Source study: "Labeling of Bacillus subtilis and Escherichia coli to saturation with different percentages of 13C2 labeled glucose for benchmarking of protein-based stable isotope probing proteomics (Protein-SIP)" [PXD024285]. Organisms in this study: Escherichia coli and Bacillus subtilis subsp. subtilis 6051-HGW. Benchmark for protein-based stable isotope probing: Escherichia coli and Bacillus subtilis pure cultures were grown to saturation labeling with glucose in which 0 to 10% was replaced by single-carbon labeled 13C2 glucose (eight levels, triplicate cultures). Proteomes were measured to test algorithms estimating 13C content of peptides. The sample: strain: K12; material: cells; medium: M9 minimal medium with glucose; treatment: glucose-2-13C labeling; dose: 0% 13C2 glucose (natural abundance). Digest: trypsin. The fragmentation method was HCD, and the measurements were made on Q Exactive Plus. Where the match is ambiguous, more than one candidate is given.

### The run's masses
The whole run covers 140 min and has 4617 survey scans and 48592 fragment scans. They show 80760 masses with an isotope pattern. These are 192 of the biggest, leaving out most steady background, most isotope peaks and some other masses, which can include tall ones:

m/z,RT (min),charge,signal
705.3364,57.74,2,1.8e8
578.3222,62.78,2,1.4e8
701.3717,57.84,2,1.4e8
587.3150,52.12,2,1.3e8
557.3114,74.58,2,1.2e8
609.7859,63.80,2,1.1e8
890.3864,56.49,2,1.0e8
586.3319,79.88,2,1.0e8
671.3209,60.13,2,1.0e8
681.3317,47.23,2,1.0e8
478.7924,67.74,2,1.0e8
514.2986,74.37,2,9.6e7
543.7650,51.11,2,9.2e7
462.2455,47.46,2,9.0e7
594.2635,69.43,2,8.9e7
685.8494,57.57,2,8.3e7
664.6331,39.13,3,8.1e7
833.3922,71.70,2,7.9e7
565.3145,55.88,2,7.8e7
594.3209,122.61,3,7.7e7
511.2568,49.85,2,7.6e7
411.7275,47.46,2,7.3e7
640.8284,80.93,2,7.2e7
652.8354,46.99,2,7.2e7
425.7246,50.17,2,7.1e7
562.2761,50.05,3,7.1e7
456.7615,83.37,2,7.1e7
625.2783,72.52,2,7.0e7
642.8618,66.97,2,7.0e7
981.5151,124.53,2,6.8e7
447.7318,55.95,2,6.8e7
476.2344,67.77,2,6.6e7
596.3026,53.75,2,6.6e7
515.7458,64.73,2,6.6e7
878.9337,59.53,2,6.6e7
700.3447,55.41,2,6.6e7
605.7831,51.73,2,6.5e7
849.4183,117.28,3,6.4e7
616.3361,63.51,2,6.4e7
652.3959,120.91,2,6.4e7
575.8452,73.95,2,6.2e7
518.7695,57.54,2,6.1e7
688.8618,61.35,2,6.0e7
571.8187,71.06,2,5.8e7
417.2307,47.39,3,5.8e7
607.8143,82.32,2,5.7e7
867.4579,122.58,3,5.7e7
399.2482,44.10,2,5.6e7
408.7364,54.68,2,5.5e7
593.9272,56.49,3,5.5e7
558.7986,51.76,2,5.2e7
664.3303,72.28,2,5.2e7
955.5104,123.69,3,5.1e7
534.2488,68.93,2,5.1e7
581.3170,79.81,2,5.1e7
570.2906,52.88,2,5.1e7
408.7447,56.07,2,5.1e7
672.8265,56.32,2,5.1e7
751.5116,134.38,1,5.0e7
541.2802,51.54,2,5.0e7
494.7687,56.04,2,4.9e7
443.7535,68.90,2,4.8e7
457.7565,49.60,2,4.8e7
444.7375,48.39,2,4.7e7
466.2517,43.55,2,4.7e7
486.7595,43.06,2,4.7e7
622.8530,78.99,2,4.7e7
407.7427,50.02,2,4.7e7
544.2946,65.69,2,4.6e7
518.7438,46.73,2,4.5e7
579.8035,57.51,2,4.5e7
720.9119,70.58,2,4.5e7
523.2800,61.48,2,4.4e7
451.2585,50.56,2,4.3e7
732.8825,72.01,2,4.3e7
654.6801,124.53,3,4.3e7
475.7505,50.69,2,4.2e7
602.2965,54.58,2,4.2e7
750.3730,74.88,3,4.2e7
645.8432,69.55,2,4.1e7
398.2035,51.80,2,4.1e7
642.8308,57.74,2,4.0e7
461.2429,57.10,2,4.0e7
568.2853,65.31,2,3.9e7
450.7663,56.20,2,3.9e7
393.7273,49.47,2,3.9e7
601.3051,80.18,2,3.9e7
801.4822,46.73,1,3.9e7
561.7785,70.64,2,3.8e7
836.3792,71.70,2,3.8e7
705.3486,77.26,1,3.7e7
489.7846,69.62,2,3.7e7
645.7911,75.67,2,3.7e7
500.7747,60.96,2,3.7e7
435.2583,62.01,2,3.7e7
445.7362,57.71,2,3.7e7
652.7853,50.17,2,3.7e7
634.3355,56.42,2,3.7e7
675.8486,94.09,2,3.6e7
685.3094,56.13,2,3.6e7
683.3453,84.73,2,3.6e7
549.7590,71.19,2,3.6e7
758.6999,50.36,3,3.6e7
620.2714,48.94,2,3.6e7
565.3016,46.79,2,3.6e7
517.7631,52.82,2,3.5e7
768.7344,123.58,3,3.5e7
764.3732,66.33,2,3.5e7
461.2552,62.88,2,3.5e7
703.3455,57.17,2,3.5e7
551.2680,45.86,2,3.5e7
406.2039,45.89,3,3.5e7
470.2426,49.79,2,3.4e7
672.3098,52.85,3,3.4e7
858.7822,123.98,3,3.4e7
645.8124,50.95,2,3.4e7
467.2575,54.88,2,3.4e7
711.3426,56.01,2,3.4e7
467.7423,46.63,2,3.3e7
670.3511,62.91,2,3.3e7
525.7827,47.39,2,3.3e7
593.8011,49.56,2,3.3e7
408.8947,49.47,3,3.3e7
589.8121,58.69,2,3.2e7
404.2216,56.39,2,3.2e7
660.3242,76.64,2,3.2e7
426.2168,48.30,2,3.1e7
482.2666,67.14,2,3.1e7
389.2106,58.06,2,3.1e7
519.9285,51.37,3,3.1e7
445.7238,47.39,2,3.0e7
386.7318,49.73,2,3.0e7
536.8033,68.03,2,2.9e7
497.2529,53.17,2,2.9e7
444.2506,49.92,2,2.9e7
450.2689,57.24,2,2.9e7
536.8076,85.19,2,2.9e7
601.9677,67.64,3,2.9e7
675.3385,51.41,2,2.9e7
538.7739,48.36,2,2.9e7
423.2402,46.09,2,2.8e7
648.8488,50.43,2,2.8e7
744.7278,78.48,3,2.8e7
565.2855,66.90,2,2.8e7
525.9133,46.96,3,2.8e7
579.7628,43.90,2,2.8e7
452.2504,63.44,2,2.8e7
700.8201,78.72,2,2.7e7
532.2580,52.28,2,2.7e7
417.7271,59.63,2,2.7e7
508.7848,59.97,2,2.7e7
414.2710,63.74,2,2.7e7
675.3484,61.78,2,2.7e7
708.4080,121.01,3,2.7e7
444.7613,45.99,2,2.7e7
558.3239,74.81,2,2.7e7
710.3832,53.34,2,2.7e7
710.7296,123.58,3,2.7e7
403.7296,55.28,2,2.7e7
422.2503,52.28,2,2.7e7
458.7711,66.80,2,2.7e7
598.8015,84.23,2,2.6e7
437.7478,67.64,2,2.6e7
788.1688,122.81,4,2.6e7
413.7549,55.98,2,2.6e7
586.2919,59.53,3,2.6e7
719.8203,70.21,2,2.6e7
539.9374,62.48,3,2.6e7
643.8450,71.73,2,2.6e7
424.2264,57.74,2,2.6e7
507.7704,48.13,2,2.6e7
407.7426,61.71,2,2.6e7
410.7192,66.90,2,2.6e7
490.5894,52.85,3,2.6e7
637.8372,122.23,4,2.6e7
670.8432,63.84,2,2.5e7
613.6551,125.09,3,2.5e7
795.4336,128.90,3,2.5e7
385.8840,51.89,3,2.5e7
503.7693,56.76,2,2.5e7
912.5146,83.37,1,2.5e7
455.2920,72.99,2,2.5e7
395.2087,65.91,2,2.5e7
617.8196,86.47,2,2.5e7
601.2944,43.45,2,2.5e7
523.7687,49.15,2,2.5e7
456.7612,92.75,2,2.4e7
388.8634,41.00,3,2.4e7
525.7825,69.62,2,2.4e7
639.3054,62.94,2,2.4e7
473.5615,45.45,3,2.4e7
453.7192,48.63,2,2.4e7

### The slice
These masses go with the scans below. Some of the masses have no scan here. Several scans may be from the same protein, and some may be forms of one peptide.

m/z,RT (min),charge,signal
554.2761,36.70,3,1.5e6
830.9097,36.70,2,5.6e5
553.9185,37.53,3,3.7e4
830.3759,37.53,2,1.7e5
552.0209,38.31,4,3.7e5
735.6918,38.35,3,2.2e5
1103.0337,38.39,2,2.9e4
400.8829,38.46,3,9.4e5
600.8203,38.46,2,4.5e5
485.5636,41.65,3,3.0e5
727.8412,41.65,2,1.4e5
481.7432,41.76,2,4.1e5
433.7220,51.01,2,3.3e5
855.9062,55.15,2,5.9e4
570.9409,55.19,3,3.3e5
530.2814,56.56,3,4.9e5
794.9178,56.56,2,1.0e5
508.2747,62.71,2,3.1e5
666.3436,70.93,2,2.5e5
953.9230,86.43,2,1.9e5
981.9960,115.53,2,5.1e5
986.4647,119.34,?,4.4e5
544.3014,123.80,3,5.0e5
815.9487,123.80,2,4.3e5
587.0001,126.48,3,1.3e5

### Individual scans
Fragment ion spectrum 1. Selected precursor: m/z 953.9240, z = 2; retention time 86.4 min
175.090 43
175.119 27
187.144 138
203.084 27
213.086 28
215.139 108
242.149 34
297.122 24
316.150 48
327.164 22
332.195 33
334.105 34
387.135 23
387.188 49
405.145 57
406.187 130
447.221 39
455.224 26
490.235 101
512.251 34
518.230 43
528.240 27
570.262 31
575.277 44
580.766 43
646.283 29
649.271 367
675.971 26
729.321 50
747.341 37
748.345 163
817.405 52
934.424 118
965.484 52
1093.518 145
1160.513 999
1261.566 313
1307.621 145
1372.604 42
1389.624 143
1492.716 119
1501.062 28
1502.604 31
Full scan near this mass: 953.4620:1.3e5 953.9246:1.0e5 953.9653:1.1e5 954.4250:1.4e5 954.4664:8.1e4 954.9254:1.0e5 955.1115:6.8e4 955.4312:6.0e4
Assignment: AMSDLQTPEWVGADC(cam)AR
Estimated probability: 0.99
Protein: Metalloprotease PmbA (pmbA, P0AFK1)
Ions assigned: y_10 = 1160.513; y_6 = 649.271; y_11 = 1261.566; y_7 = 748.345; y_12 = 1389.624; y_3 = 406.187; y_8 = 934.424; a_5 = 490.235; b_4 = 405.145; b_7-H2O = 729.321; internal SDL = 316.150; y_10++ = 580.766; b_5 = 518.230; a_2 = 175.090; y_12-NH3 = 1372.604; b_7 = 747.341; internal MSD = 334.105; internal LQ = 242.149; internal PEWV = 512.251; b_6 = 646.283; y_1 = 175.119; b_2 = 203.084; b_4-H2O = 387.135; internal QTP = 327.164
Apparently also in the isolation window: TLAEGQNVEFEIQDGQK, charge 2, m/z 953.46; its peaks: b_2 = 215.139; y_3 = 332.195; y_4 = 447.221; y_5 = 575.277; y_7 = 817.405; y_9 = 1093.518

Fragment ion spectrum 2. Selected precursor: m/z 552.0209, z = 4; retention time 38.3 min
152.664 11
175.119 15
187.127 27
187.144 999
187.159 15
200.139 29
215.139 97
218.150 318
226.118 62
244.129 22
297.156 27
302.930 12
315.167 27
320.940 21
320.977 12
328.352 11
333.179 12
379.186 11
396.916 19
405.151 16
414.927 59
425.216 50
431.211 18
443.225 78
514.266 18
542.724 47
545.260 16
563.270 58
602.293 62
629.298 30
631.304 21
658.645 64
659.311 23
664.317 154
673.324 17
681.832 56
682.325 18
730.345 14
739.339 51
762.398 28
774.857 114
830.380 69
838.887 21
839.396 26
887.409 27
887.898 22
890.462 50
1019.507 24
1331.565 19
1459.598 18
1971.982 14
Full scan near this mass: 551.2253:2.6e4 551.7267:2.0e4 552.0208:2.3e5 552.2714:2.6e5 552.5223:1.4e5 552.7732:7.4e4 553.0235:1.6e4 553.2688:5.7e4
Assignment: TIADKQADTNQEQAKTEDAK
Estimated probability: 0.99
Protein: Sec-independent protein translocase protein TatA (tatA, P69430)
Ions assigned: a_2 = 187.144; y_2 = 218.150; y_18+++ = 664.317; y_14++ = 774.857; b_2 = 215.139; internal ADKQ = 443.225; y_15-NH3++ = 830.380; y_16+++ = 602.293; y_5 = 563.270; y_12++ = 681.832; y_13++ = 739.339; y_8 = 890.462; y_2-H2O = 200.139; y_7 = 762.398; y_3-H2O = 315.167; y_15++ 13C = 839.396; y_9 = 1019.507; internal DK = 244.129; y_11++ = 631.304; y_15++ = 838.887; y_12-NH3++ = 673.324; y_5-H2O = 545.260; y_13-H2O++ = 730.345; y_3 = 333.179

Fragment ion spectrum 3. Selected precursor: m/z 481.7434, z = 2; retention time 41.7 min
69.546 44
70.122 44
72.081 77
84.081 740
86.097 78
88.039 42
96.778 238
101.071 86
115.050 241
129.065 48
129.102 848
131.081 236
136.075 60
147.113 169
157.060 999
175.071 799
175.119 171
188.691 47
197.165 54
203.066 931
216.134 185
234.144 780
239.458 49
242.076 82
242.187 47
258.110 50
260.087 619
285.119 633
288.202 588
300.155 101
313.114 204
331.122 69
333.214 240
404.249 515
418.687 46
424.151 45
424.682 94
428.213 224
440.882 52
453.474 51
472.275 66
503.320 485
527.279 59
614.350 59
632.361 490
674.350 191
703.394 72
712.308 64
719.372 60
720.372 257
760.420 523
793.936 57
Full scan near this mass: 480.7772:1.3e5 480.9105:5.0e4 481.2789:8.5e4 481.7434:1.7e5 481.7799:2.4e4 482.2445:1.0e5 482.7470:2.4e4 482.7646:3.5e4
Assignment: SDGAEVAVSK
Estimated probability: 0.99
Protein: Metalloprotease PmbA (pmbA, P0AFK1)
Ions assigned: b_2 = 203.066; y_1-H2O = 129.102; a_2 = 175.071; y_2 = 234.144; immonium K-NH3 = 84.081; b_3 = 260.087; y_8 = 760.420; y_4 = 404.249; y_6 = 632.361; y_5 = 503.320; y_3 = 333.214; b_4-H2O = 313.114; y_2-H2O = 216.134; y_1 = 147.113; internal AEV = 300.155; internal GA-CO = 101.071; b_3-H2O = 242.076; immonium V = 72.081; y_7 = 703.394; b_4 = 331.122; y_6-H2O = 614.350; internal GAE = 258.110; internal GA = 129.065; immonium D = 88.039

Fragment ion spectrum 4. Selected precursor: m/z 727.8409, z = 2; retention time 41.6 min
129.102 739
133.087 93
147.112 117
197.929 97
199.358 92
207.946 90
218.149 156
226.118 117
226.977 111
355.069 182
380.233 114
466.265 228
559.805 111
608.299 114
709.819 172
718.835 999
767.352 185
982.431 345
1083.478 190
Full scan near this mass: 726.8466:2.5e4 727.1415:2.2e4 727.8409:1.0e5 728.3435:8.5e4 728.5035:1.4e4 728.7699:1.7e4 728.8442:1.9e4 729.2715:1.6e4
Assignment: QDKTSQDADFTAK
Estimated probability: 0.99
Protein: Sec-independent protein translocase protein TatA (tatA, P69430)
Ions assigned: precursor-H2O++ = 718.835; y_1-H2O = 129.102; y_9 = 982.431; y_4 = 466.265; y_10 = 1083.478; y_7 = 767.352; y_2 = 218.149; y_1 = 147.112

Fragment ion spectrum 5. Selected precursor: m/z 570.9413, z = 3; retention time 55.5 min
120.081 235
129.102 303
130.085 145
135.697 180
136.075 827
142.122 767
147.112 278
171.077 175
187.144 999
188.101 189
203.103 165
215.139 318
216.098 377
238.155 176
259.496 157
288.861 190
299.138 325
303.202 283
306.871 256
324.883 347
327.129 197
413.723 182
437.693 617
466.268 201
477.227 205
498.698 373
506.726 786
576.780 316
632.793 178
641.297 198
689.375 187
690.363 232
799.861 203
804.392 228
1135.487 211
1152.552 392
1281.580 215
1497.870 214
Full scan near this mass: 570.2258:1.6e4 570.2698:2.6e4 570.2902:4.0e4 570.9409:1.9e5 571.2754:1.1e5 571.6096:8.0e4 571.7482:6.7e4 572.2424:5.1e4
Assignment: ITNTEGGSFNSHYGVK
Estimated probability: 0.99
Protein: Metalloprotease PmbA (pmbA, P0AFK1)
Ions assigned: a_2 = 187.144; immonium Y = 136.075; y_11 = 1152.552; internal TN = 216.098; b_2 = 215.139; y_11++ = 576.780; y_1-H2O = 129.102; y_3 = 303.202; y_1 = 147.112; immonium F = 120.081; y_6 = 690.363; y_7 = 804.392; y_12 = 1281.580; y_4 = 466.268; y_12++ = 641.297; internal TN-CO = 188.101; y_12-NH3++ = 632.793; y_1-NH3 = 130.085

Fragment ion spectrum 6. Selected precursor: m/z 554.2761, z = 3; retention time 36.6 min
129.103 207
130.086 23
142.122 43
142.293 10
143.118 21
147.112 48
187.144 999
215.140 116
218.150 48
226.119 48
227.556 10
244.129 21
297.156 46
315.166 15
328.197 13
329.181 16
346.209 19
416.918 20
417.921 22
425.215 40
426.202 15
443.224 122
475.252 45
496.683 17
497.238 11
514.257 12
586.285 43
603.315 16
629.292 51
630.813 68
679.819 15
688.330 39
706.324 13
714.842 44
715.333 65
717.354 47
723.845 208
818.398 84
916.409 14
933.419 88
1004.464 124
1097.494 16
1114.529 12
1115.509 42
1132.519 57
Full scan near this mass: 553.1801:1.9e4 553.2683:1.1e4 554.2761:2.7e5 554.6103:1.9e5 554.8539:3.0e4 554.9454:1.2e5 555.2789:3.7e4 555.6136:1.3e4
Relative to scan 2, the neutral mass is about 544.25 Da lighter. Shared peaks include scan 2's b_2 and y_2. Shifted by that mass: that scan's y_8 to 346.209 (y_3 here), y_9 to 475.252 (y_4 here).
Assignment: TIADKQADTNQEQAK
Estimated probability: 0.99
Protein: Sec-independent protein translocase protein TatA (tatA, P69430)
Ions assigned: a_2 = 187.144; y_13++ = 723.845; y_1-H2O = 129.103; y_9 = 1004.464; internal ADKQ = 443.224; b_2 = 215.140; y_8 = 933.419; y_7 = 818.398; y_11++ = 630.813; y_13-NH3++ = 715.333; y_10 = 1132.519; y_1 = 147.112; y_2 = 218.150; y_6 = 717.354; y_4 = 475.252; y_13-H2O++ = 714.842; y_5-NH3 = 586.285; y_10-NH3 = 1115.509; y_12++ = 688.330; y_1-NH3 = 130.086; internal DK = 244.129; y_3 = 346.209; b_6++ = 329.181; y_5 = 603.315; internal ADK = 315.166; y_12-NH3++ = 679.819; y_8-NH3 = 916.409; y_3-H2O = 328.197

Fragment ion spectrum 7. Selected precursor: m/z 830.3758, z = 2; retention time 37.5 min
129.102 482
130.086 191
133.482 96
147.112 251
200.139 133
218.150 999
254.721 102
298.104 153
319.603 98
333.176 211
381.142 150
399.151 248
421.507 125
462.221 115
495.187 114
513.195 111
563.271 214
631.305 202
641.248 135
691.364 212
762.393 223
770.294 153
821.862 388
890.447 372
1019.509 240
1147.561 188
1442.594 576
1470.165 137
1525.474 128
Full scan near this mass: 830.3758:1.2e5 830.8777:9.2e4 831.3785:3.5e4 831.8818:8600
Compared with scan 2, this peptide measures about 545.32 Da lighter. Shared peaks include scan 2's y_2, y_3, y_5, y_7, y_8, y_9 and y_11++.
Assignment: (pyro)-QADTNQEQAKTEDAK
Estimated probability: 0.99
Protein: Sec-independent protein translocase protein TatA (tatA, P69430)
Ions assigned: y_2 = 218.150; b_13 = 1442.594; y_1-H2O = 129.102; precursor-NH3++ = 821.862; y_8 = 890.447; y_1 = 147.112; b_4 = 399.151; y_9 = 1019.509; y_7 = 762.393; y_5 = 563.271; y_6 = 691.364; y_3 = 333.176; y_11++ = 631.305; y_1-NH3 = 130.086; y_10 = 1147.561; b_3 = 298.104; b_7 = 770.294; b_4-H2O = 381.142; b_6 = 641.248; y_2-H2O = 200.139; y_4 = 462.221; b_5-H2O = 495.187; b_5 = 513.195

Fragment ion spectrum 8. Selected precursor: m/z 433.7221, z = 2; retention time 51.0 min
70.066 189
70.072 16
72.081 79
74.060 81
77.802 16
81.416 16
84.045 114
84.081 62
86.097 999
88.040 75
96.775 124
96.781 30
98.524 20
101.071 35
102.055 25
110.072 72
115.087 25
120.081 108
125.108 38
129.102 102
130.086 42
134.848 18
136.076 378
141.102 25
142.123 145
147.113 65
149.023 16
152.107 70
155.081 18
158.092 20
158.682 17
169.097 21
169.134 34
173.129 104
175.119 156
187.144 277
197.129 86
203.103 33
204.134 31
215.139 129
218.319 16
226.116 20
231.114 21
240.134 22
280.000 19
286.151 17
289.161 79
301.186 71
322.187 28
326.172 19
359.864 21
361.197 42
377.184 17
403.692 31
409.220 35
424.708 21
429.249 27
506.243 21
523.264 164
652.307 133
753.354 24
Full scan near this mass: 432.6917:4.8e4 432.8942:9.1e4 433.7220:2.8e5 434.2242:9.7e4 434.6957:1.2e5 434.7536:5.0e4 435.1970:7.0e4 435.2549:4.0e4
Assignment: LTENSFR
Estimated probability: 0.99
Protein: UDP-N-acetyl-D-mannosamine dehydrogenase (wecC, P67066)
Ions assigned: immonium L/I = 86.097; a_2 = 187.144; y_4 = 523.264; y_1 = 175.119; y_5 = 652.307; b_2 = 215.139; immonium E-H2O = 84.045; immonium F = 120.081; b_2-H2O = 197.129; immonium T = 74.060; y_3 = 409.220; y_2 = 322.187; immonium E = 102.055; y_6 = 753.354; y_1-NH3 = 158.092; b_3-H2O = 326.172; y_6++ = 377.184

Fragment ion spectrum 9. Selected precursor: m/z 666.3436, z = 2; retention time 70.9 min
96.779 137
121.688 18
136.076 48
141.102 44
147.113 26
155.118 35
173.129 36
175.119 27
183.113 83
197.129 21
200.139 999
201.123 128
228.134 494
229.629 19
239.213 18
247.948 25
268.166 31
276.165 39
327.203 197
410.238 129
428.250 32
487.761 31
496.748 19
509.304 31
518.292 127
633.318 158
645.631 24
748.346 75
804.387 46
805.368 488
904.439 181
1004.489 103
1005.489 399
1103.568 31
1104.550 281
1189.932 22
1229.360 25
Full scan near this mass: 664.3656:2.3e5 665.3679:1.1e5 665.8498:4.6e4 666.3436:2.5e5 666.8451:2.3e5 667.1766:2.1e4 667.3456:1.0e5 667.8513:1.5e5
Assignment: NIVTVGN(deam)DIETR
Estimated probability: 0.99
Protein: Metalloprotease PmbA (pmbA, P0AFK1)
Ions assigned: a_2 = 200.139; b_2 = 228.134; y_7 = 805.368; y_9 = 1005.489; y_10 = 1104.550; b_3 = 327.203; y_8 = 904.439; y_5 = 633.318; b_4-H2O = 410.238; internal VT = 201.123; y_4 = 518.292; internal VT-H2O = 183.113; y_6 = 748.346; y_2 = 276.165; internal VT-CO = 173.129; b_4 = 428.250; b_5-H2O = 509.304; y_1 = 175.119

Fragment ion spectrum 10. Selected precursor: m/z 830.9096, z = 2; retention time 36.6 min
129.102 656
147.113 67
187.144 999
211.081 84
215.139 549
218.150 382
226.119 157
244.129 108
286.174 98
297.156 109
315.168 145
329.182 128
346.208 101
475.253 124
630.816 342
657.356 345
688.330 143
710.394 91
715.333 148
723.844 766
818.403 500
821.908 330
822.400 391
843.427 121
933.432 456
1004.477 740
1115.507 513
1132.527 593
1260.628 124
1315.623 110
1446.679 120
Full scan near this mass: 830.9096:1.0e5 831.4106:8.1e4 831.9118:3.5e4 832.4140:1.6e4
The same neutral mass as scan 6, at another charge and at about the same time. Shared peaks include scan 6's y_4, y_7, y_8, y_9, y_10, y_11++, y_12++ and y_13++.
Assignment: TIADKQADTNQEQAK
Estimated probability: 0.99
Protein: Sec-independent protein translocase protein TatA (tatA, P69430)
Ions assigned: a_2 = 187.144; y_13++ = 723.844; y_9 = 1004.477; y_1-H2O = 129.102; y_10 = 1132.527; b_2 = 215.139; y_10-NH3 = 1115.507; y_7 = 818.403; y_8 = 933.432; precursor-NH3++ = 822.400; y_2 = 218.150; b_6 = 657.356; y_11++ = 630.816; precursor-H2O++ = 821.908; y_13-NH3++ = 715.333; internal ADK = 315.168; y_12++ = 688.330; y_3-NH3 = 329.182; y_4 = 475.253; y_11 = 1260.628; b_8 = 843.427; y_13 = 1446.679; b_12 = 1315.623; internal DK = 244.129; y_3 = 346.208; b_3 = 286.174; b_7-H2O = 710.394; y_1 = 147.113

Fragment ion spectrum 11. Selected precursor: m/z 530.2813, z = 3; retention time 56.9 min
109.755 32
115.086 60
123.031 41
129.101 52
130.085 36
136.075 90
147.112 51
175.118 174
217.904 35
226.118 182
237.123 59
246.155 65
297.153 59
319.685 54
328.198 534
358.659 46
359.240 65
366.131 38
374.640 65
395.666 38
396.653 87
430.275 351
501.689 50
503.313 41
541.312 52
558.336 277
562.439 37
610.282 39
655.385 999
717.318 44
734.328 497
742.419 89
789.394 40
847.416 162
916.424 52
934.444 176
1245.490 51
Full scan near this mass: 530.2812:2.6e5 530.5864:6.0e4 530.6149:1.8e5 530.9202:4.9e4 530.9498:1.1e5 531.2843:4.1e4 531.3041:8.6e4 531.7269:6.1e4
Assignment: KGSASSTDLSPQAIAR
Estimated probability: 0.99
Protein: Metalloprotease PmbA (pmbA, P0AFK1)
Ions assigned: y_6 = 655.385; y_6++ = 328.198; b_8 = 734.328; y_4 = 430.275; y_5 = 558.336; internal PQ = 226.118; b_10 = 934.444; y_1 = 175.118; b_9 = 847.416; y_7 = 742.419; y_2 = 246.155; y_3 = 359.240; internal PQA = 297.153; y_6-NH3++ = 319.685; y_5-NH3 = 541.312; b_10-H2O = 916.424; b_8-H2O++ = 358.659

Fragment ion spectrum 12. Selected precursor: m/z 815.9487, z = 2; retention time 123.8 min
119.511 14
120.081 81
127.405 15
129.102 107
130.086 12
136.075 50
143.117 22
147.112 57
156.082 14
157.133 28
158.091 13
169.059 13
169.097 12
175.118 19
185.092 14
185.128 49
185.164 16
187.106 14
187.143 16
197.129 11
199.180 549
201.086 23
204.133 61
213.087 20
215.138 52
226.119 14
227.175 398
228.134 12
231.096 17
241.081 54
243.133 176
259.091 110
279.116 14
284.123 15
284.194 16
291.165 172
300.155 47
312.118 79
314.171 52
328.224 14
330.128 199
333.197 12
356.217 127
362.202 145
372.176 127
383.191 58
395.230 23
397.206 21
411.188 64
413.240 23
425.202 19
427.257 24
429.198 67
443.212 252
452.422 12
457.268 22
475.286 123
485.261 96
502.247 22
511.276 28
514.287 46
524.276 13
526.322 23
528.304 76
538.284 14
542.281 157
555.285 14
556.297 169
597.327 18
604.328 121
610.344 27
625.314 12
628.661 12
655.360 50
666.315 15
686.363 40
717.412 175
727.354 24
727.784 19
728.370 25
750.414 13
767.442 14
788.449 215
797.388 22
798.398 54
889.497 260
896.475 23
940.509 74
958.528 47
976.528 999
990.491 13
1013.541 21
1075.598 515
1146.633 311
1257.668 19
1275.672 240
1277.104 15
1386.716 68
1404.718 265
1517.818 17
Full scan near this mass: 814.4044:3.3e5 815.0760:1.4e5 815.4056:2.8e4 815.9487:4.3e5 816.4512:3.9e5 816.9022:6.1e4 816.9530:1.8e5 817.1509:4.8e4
Assignment: ILEEAVSTALELASGK
Estimated probability: 0.99
Protein: Metalloprotease PmbA (pmbA, P0AFK1)
Ions assigned: y_10 = 976.528; a_2 = 199.180; y_11 = 1075.598; b_2 = 227.175; y_12 = 1146.633; y_14 = 1404.718; y_9 = 889.497; internal LEEA = 443.212; y_13 = 1275.672; y_8 = 788.449; internal EEA = 330.128; internal LE = 243.133; y_7 = 717.412; y_3 = 291.165; b_5 = 556.297; y_4 = 362.202; b_3 = 356.217; internal LEE = 372.176; y_5 = 475.286; y_6 = 604.328; internal EE = 259.091; y_1-H2O = 129.102; b_4 = 485.261; internal EEA-H2O = 312.118; a_5 = 528.304; y_14-H2O = 1386.716; internal EEAV = 429.198; y_2 = 204.133; y_1 = 147.112; internal EE-H2O = 241.081; internal LE-CO = 215.138; internal ALE = 314.171; b_6 = 655.360; internal AL = 185.128; internal EAV = 300.155; internal AL-CO = 157.133; internal ALEL = 427.257; b_9-H2O = 896.475; internal EA = 201.086; a_4 = 457.268; y_13-H2O = 1257.668; internal EE-CO = 231.096; b_5-H2O = 538.284; a_3 = 328.224; y_2-NH3 = 187.106; y_1-NH3 = 130.086

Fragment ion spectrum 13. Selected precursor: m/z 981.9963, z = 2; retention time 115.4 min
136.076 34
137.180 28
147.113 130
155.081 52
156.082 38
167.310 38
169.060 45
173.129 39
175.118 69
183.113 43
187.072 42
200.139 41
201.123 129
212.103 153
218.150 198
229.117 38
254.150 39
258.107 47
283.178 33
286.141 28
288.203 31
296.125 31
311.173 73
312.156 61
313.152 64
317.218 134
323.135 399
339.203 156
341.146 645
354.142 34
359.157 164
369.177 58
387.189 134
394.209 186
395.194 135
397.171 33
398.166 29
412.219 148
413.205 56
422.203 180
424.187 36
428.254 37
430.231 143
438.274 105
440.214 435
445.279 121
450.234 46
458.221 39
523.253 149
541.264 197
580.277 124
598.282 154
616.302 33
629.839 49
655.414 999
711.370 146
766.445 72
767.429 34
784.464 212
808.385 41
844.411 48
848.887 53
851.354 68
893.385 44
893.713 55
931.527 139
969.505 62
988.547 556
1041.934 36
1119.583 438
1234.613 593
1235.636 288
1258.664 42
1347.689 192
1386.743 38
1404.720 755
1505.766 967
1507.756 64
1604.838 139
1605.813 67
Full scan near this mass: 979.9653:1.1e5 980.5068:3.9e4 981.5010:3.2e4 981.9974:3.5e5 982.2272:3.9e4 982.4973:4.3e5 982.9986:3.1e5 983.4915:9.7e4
Assignment: EGATVTGLDMGFEPLQVAK
Estimated probability: 0.99
Protein: Ubiquinone biosynthesis O-methyltransferase (ubiG, P17993)
Ions assigned: y_6 = 655.414; y_14 = 1505.766; y_13 = 1404.720; b_4-H2O = 341.146; y_11 = 1234.613; y_9 = 988.547; y_10 = 1119.583; b_5-H2O = 440.214; y_7 = 784.464; y_2 = 218.150; b_6-H2O = 541.264; y_12 = 1347.689; b_4 = 359.157; internal PLQ = 339.203; b_7-H2O = 598.282; b_8-H2O = 711.370; a_5 = 430.231; y_15 = 1604.838; y_8 = 931.527; internal TGLD = 387.189; y_3 = 317.218; y_1 = 147.113; y_2-NH3 = 201.123; y_4 = 445.279; internal PLQV = 438.274; y_7-H2O = 766.445; b_9 = 844.411; b_3 = 258.107; b_2-H2O = 169.060; b_2 = 187.072; y_2-H2O = 200.139; b_5 = 458.221; internal LD = 229.117; y_4-NH3 = 428.254; y_7-NH3 = 767.429; b_7 = 616.302; internal GLD = 286.141

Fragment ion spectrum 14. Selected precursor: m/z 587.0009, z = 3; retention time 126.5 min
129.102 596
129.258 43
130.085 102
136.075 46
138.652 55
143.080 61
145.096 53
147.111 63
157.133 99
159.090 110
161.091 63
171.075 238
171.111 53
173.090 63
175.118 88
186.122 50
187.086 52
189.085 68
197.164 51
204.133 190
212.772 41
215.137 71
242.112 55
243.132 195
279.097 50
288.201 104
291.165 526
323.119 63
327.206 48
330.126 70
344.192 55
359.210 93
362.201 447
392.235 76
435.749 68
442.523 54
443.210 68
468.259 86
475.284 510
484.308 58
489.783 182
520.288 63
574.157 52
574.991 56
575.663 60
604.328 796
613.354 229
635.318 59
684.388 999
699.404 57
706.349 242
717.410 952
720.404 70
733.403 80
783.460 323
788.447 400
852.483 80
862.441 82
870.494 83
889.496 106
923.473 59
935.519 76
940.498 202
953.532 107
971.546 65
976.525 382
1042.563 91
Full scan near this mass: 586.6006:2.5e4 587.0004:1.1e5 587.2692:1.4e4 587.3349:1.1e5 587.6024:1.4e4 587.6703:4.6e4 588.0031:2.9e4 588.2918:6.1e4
Against scan 12, the neutral mass is about 128.10 Da heavier. The peaks in common include that scan's y_3, y_4, y_5, y_6, y_7, y_8, y_9 and y_10. Shifted by that mass: scan 12's b_3 to 484.308 (b_4 here), b_4 to 613.354 (b_5 here), b_5 to 684.388 (b_6 here), b_6 to 783.460 (b_7 here).
Assignment: KILEEAVSTALELASGK
Estimated probability: 0.99
Protein: Metalloprotease PmbA (pmbA, P0AFK1)
Ions assigned: b_6 = 684.388; y_7 = 717.410; y_6 = 604.328; y_1-H2O = 129.102; y_3 = 291.165; y_5 = 475.284; y_4 = 362.201; y_8 = 788.447; y_10 = 976.525; b_7 = 783.460; internal ST-H2O = 171.075; b_5 = 613.354; internal LE = 243.132; y_2 = 204.133; b_9-H2O = 953.532; y_9 = 889.496; y_1-NH3 = 130.085; y_7++ = 359.210; b_10 = 1042.563; b_8 = 870.494; b_8-H2O = 852.483; b_7++ = 392.235; internal LE-CO = 215.137; internal EEA = 330.126; internal ST = 189.085; internal LEEA = 443.210; b_8++ = 435.749; b_9 = 971.546; y_1 = 147.111; y_4-NH3++ = 173.090; internal ST-CO = 161.091; b_4 = 484.308; b_13++ = 699.404; y_4-H2O = 344.192; internal AV = 171.111; y_2-H2O = 186.122

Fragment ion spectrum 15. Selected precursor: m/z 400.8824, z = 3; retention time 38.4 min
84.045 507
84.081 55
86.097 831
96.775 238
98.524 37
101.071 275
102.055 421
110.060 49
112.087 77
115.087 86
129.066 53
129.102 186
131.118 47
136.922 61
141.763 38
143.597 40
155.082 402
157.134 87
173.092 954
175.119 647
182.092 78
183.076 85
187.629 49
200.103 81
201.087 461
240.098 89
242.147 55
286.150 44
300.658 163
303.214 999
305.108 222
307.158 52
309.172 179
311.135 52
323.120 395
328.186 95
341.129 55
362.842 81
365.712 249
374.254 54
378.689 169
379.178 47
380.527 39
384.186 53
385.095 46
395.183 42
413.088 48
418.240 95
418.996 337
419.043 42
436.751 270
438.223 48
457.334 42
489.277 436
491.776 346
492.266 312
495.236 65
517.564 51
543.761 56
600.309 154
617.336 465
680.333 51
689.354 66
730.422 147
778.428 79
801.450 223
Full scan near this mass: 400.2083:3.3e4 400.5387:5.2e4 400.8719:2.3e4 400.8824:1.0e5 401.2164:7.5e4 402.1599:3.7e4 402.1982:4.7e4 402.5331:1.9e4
Assignment: AEQAALQADKR
Estimated probability: 0.99
Protein: Metalloprotease PmbA (pmbA, P0AFK1)
Ions assigned: y_2 = 303.214; a_2 = 173.092; immonium L/I = 86.097; y_1 = 175.119; immonium E-H2O = 84.045; y_5 = 617.336; b_2 = 201.087; y_4 = 489.277; immonium E = 102.055; y_9-H2O++ = 491.776; y_9-NH3++ = 492.266; immonium Q = 101.071; y_8++ = 436.751; y_6++ = 365.712; y_7 = 801.450; y_5++ = 309.172; y_5-NH3++ = 300.658; y_5-NH3 = 600.309; y_6 = 730.422; y_3 = 418.240; b_2-H2O = 183.076; internal QA = 200.103; immonium R-NH3 = 112.087; immonium K-NH3 = 84.081; internal LQ = 242.147; b_3-H2O = 311.135; y_2-NH3++ = 143.597

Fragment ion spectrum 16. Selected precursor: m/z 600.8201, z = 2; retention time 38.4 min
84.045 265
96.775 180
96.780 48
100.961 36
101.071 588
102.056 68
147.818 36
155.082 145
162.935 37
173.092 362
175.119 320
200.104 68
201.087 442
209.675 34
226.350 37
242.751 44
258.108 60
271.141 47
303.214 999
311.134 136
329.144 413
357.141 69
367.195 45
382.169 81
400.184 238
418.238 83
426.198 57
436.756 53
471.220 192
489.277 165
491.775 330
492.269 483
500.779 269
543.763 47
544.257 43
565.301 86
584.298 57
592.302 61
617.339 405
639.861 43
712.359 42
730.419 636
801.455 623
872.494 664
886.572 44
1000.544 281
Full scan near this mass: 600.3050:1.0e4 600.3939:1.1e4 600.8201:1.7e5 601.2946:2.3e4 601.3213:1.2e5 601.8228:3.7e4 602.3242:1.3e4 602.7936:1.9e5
The same neutral mass as scan 15, at another charge and at about the same time. The peaks in common include that scan's y_1, y_2, y_3, y_4, y_5, y_6, y_7 and y_8++.
Assignment: AEQAALQADKR
Estimated probability: 0.99
Protein: Metalloprotease PmbA (pmbA, P0AFK1)
Ions assigned: y_2 = 303.214; y_8 = 872.494; y_6 = 730.419; y_7 = 801.455; immonium Q = 101.071; y_9-NH3++ = 492.269; b_2 = 201.087; b_3 = 329.144; y_5 = 617.339; a_2 = 173.092; y_9-H2O++ = 491.775; y_1 = 175.119; y_9 = 1000.544; y_9++ = 500.779; immonium E-H2O = 84.045; b_4 = 400.184; b_5 = 471.220; y_4 = 489.277; b_3-H2O = 311.134; y_10++ = 565.301; y_3 = 418.238; b_4-H2O = 382.169; internal QA = 200.104; immonium E = 102.056; precursor-NH3++ = 592.302; internal EQ = 258.108; b_6 = 584.298; y_8++ = 436.756; internal QAA = 271.141; b_7 = 712.359

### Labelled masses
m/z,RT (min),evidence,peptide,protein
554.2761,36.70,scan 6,TIADKQADTNQEQAK,tatA
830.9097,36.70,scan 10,TIADKQADTNQEQAK,tatA
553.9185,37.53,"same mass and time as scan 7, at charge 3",(pyro)-QADTNQEQAKTEDAK,tatA
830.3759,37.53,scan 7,(pyro)-QADTNQEQAKTEDAK,tatA
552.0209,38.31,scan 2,TIADKQADTNQEQAKTEDAK,tatA
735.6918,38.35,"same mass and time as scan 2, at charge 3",TIADKQADTNQEQAKTEDAK,tatA
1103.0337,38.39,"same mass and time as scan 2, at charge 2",TIADKQADTNQEQAKTEDAK,tatA
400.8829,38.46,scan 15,AEQAALQADKR,pmbA
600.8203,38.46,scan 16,AEQAALQADKR,pmbA
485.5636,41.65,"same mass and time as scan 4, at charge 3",QDKTSQDADFTAK,tatA
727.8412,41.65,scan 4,QDKTSQDADFTAK,tatA
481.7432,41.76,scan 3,SDGAEVAVSK,pmbA
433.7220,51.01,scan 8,LTENSFR,wecC
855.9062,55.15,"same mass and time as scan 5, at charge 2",ITNTEGGSFNSHYGVK,pmbA
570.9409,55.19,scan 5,ITNTEGGSFNSHYGVK,pmbA
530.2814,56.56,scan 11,KGSASSTDLSPQAIAR,pmbA
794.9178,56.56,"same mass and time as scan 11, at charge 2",KGSASSTDLSPQAIAR,pmbA
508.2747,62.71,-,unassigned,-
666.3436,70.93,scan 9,NIVTVGN(deam)DIETR,pmbA
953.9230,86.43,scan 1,AMSDLQTPEWVGADC(cam)AR,pmbA
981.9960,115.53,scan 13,EGATVTGLDMGFEPLQVAK,ubiG
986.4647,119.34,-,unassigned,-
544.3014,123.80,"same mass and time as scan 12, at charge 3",ILEEAVSTALELASGK,pmbA
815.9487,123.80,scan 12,ILEEAVSTALELASGK,pmbA
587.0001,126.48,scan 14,KILEEAVSTALELASGK,pmbA

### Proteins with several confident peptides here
- Scans 1, 3, 5, 9, 11, 12, 14, 15 and 16: 8 peptides of Metalloprotease PmbA (pmbA, P0AFK1). These scans cover residues 16-42, 76-91, 144-170, 212-228 and 421-432 of its 450 residues.
- Scans 2, 4, 6, 7 and 10: 4 peptides of Sec-independent protein translocase protein TatA (tatA, P69430). These scans cover residues 50-82 of its 89 residues.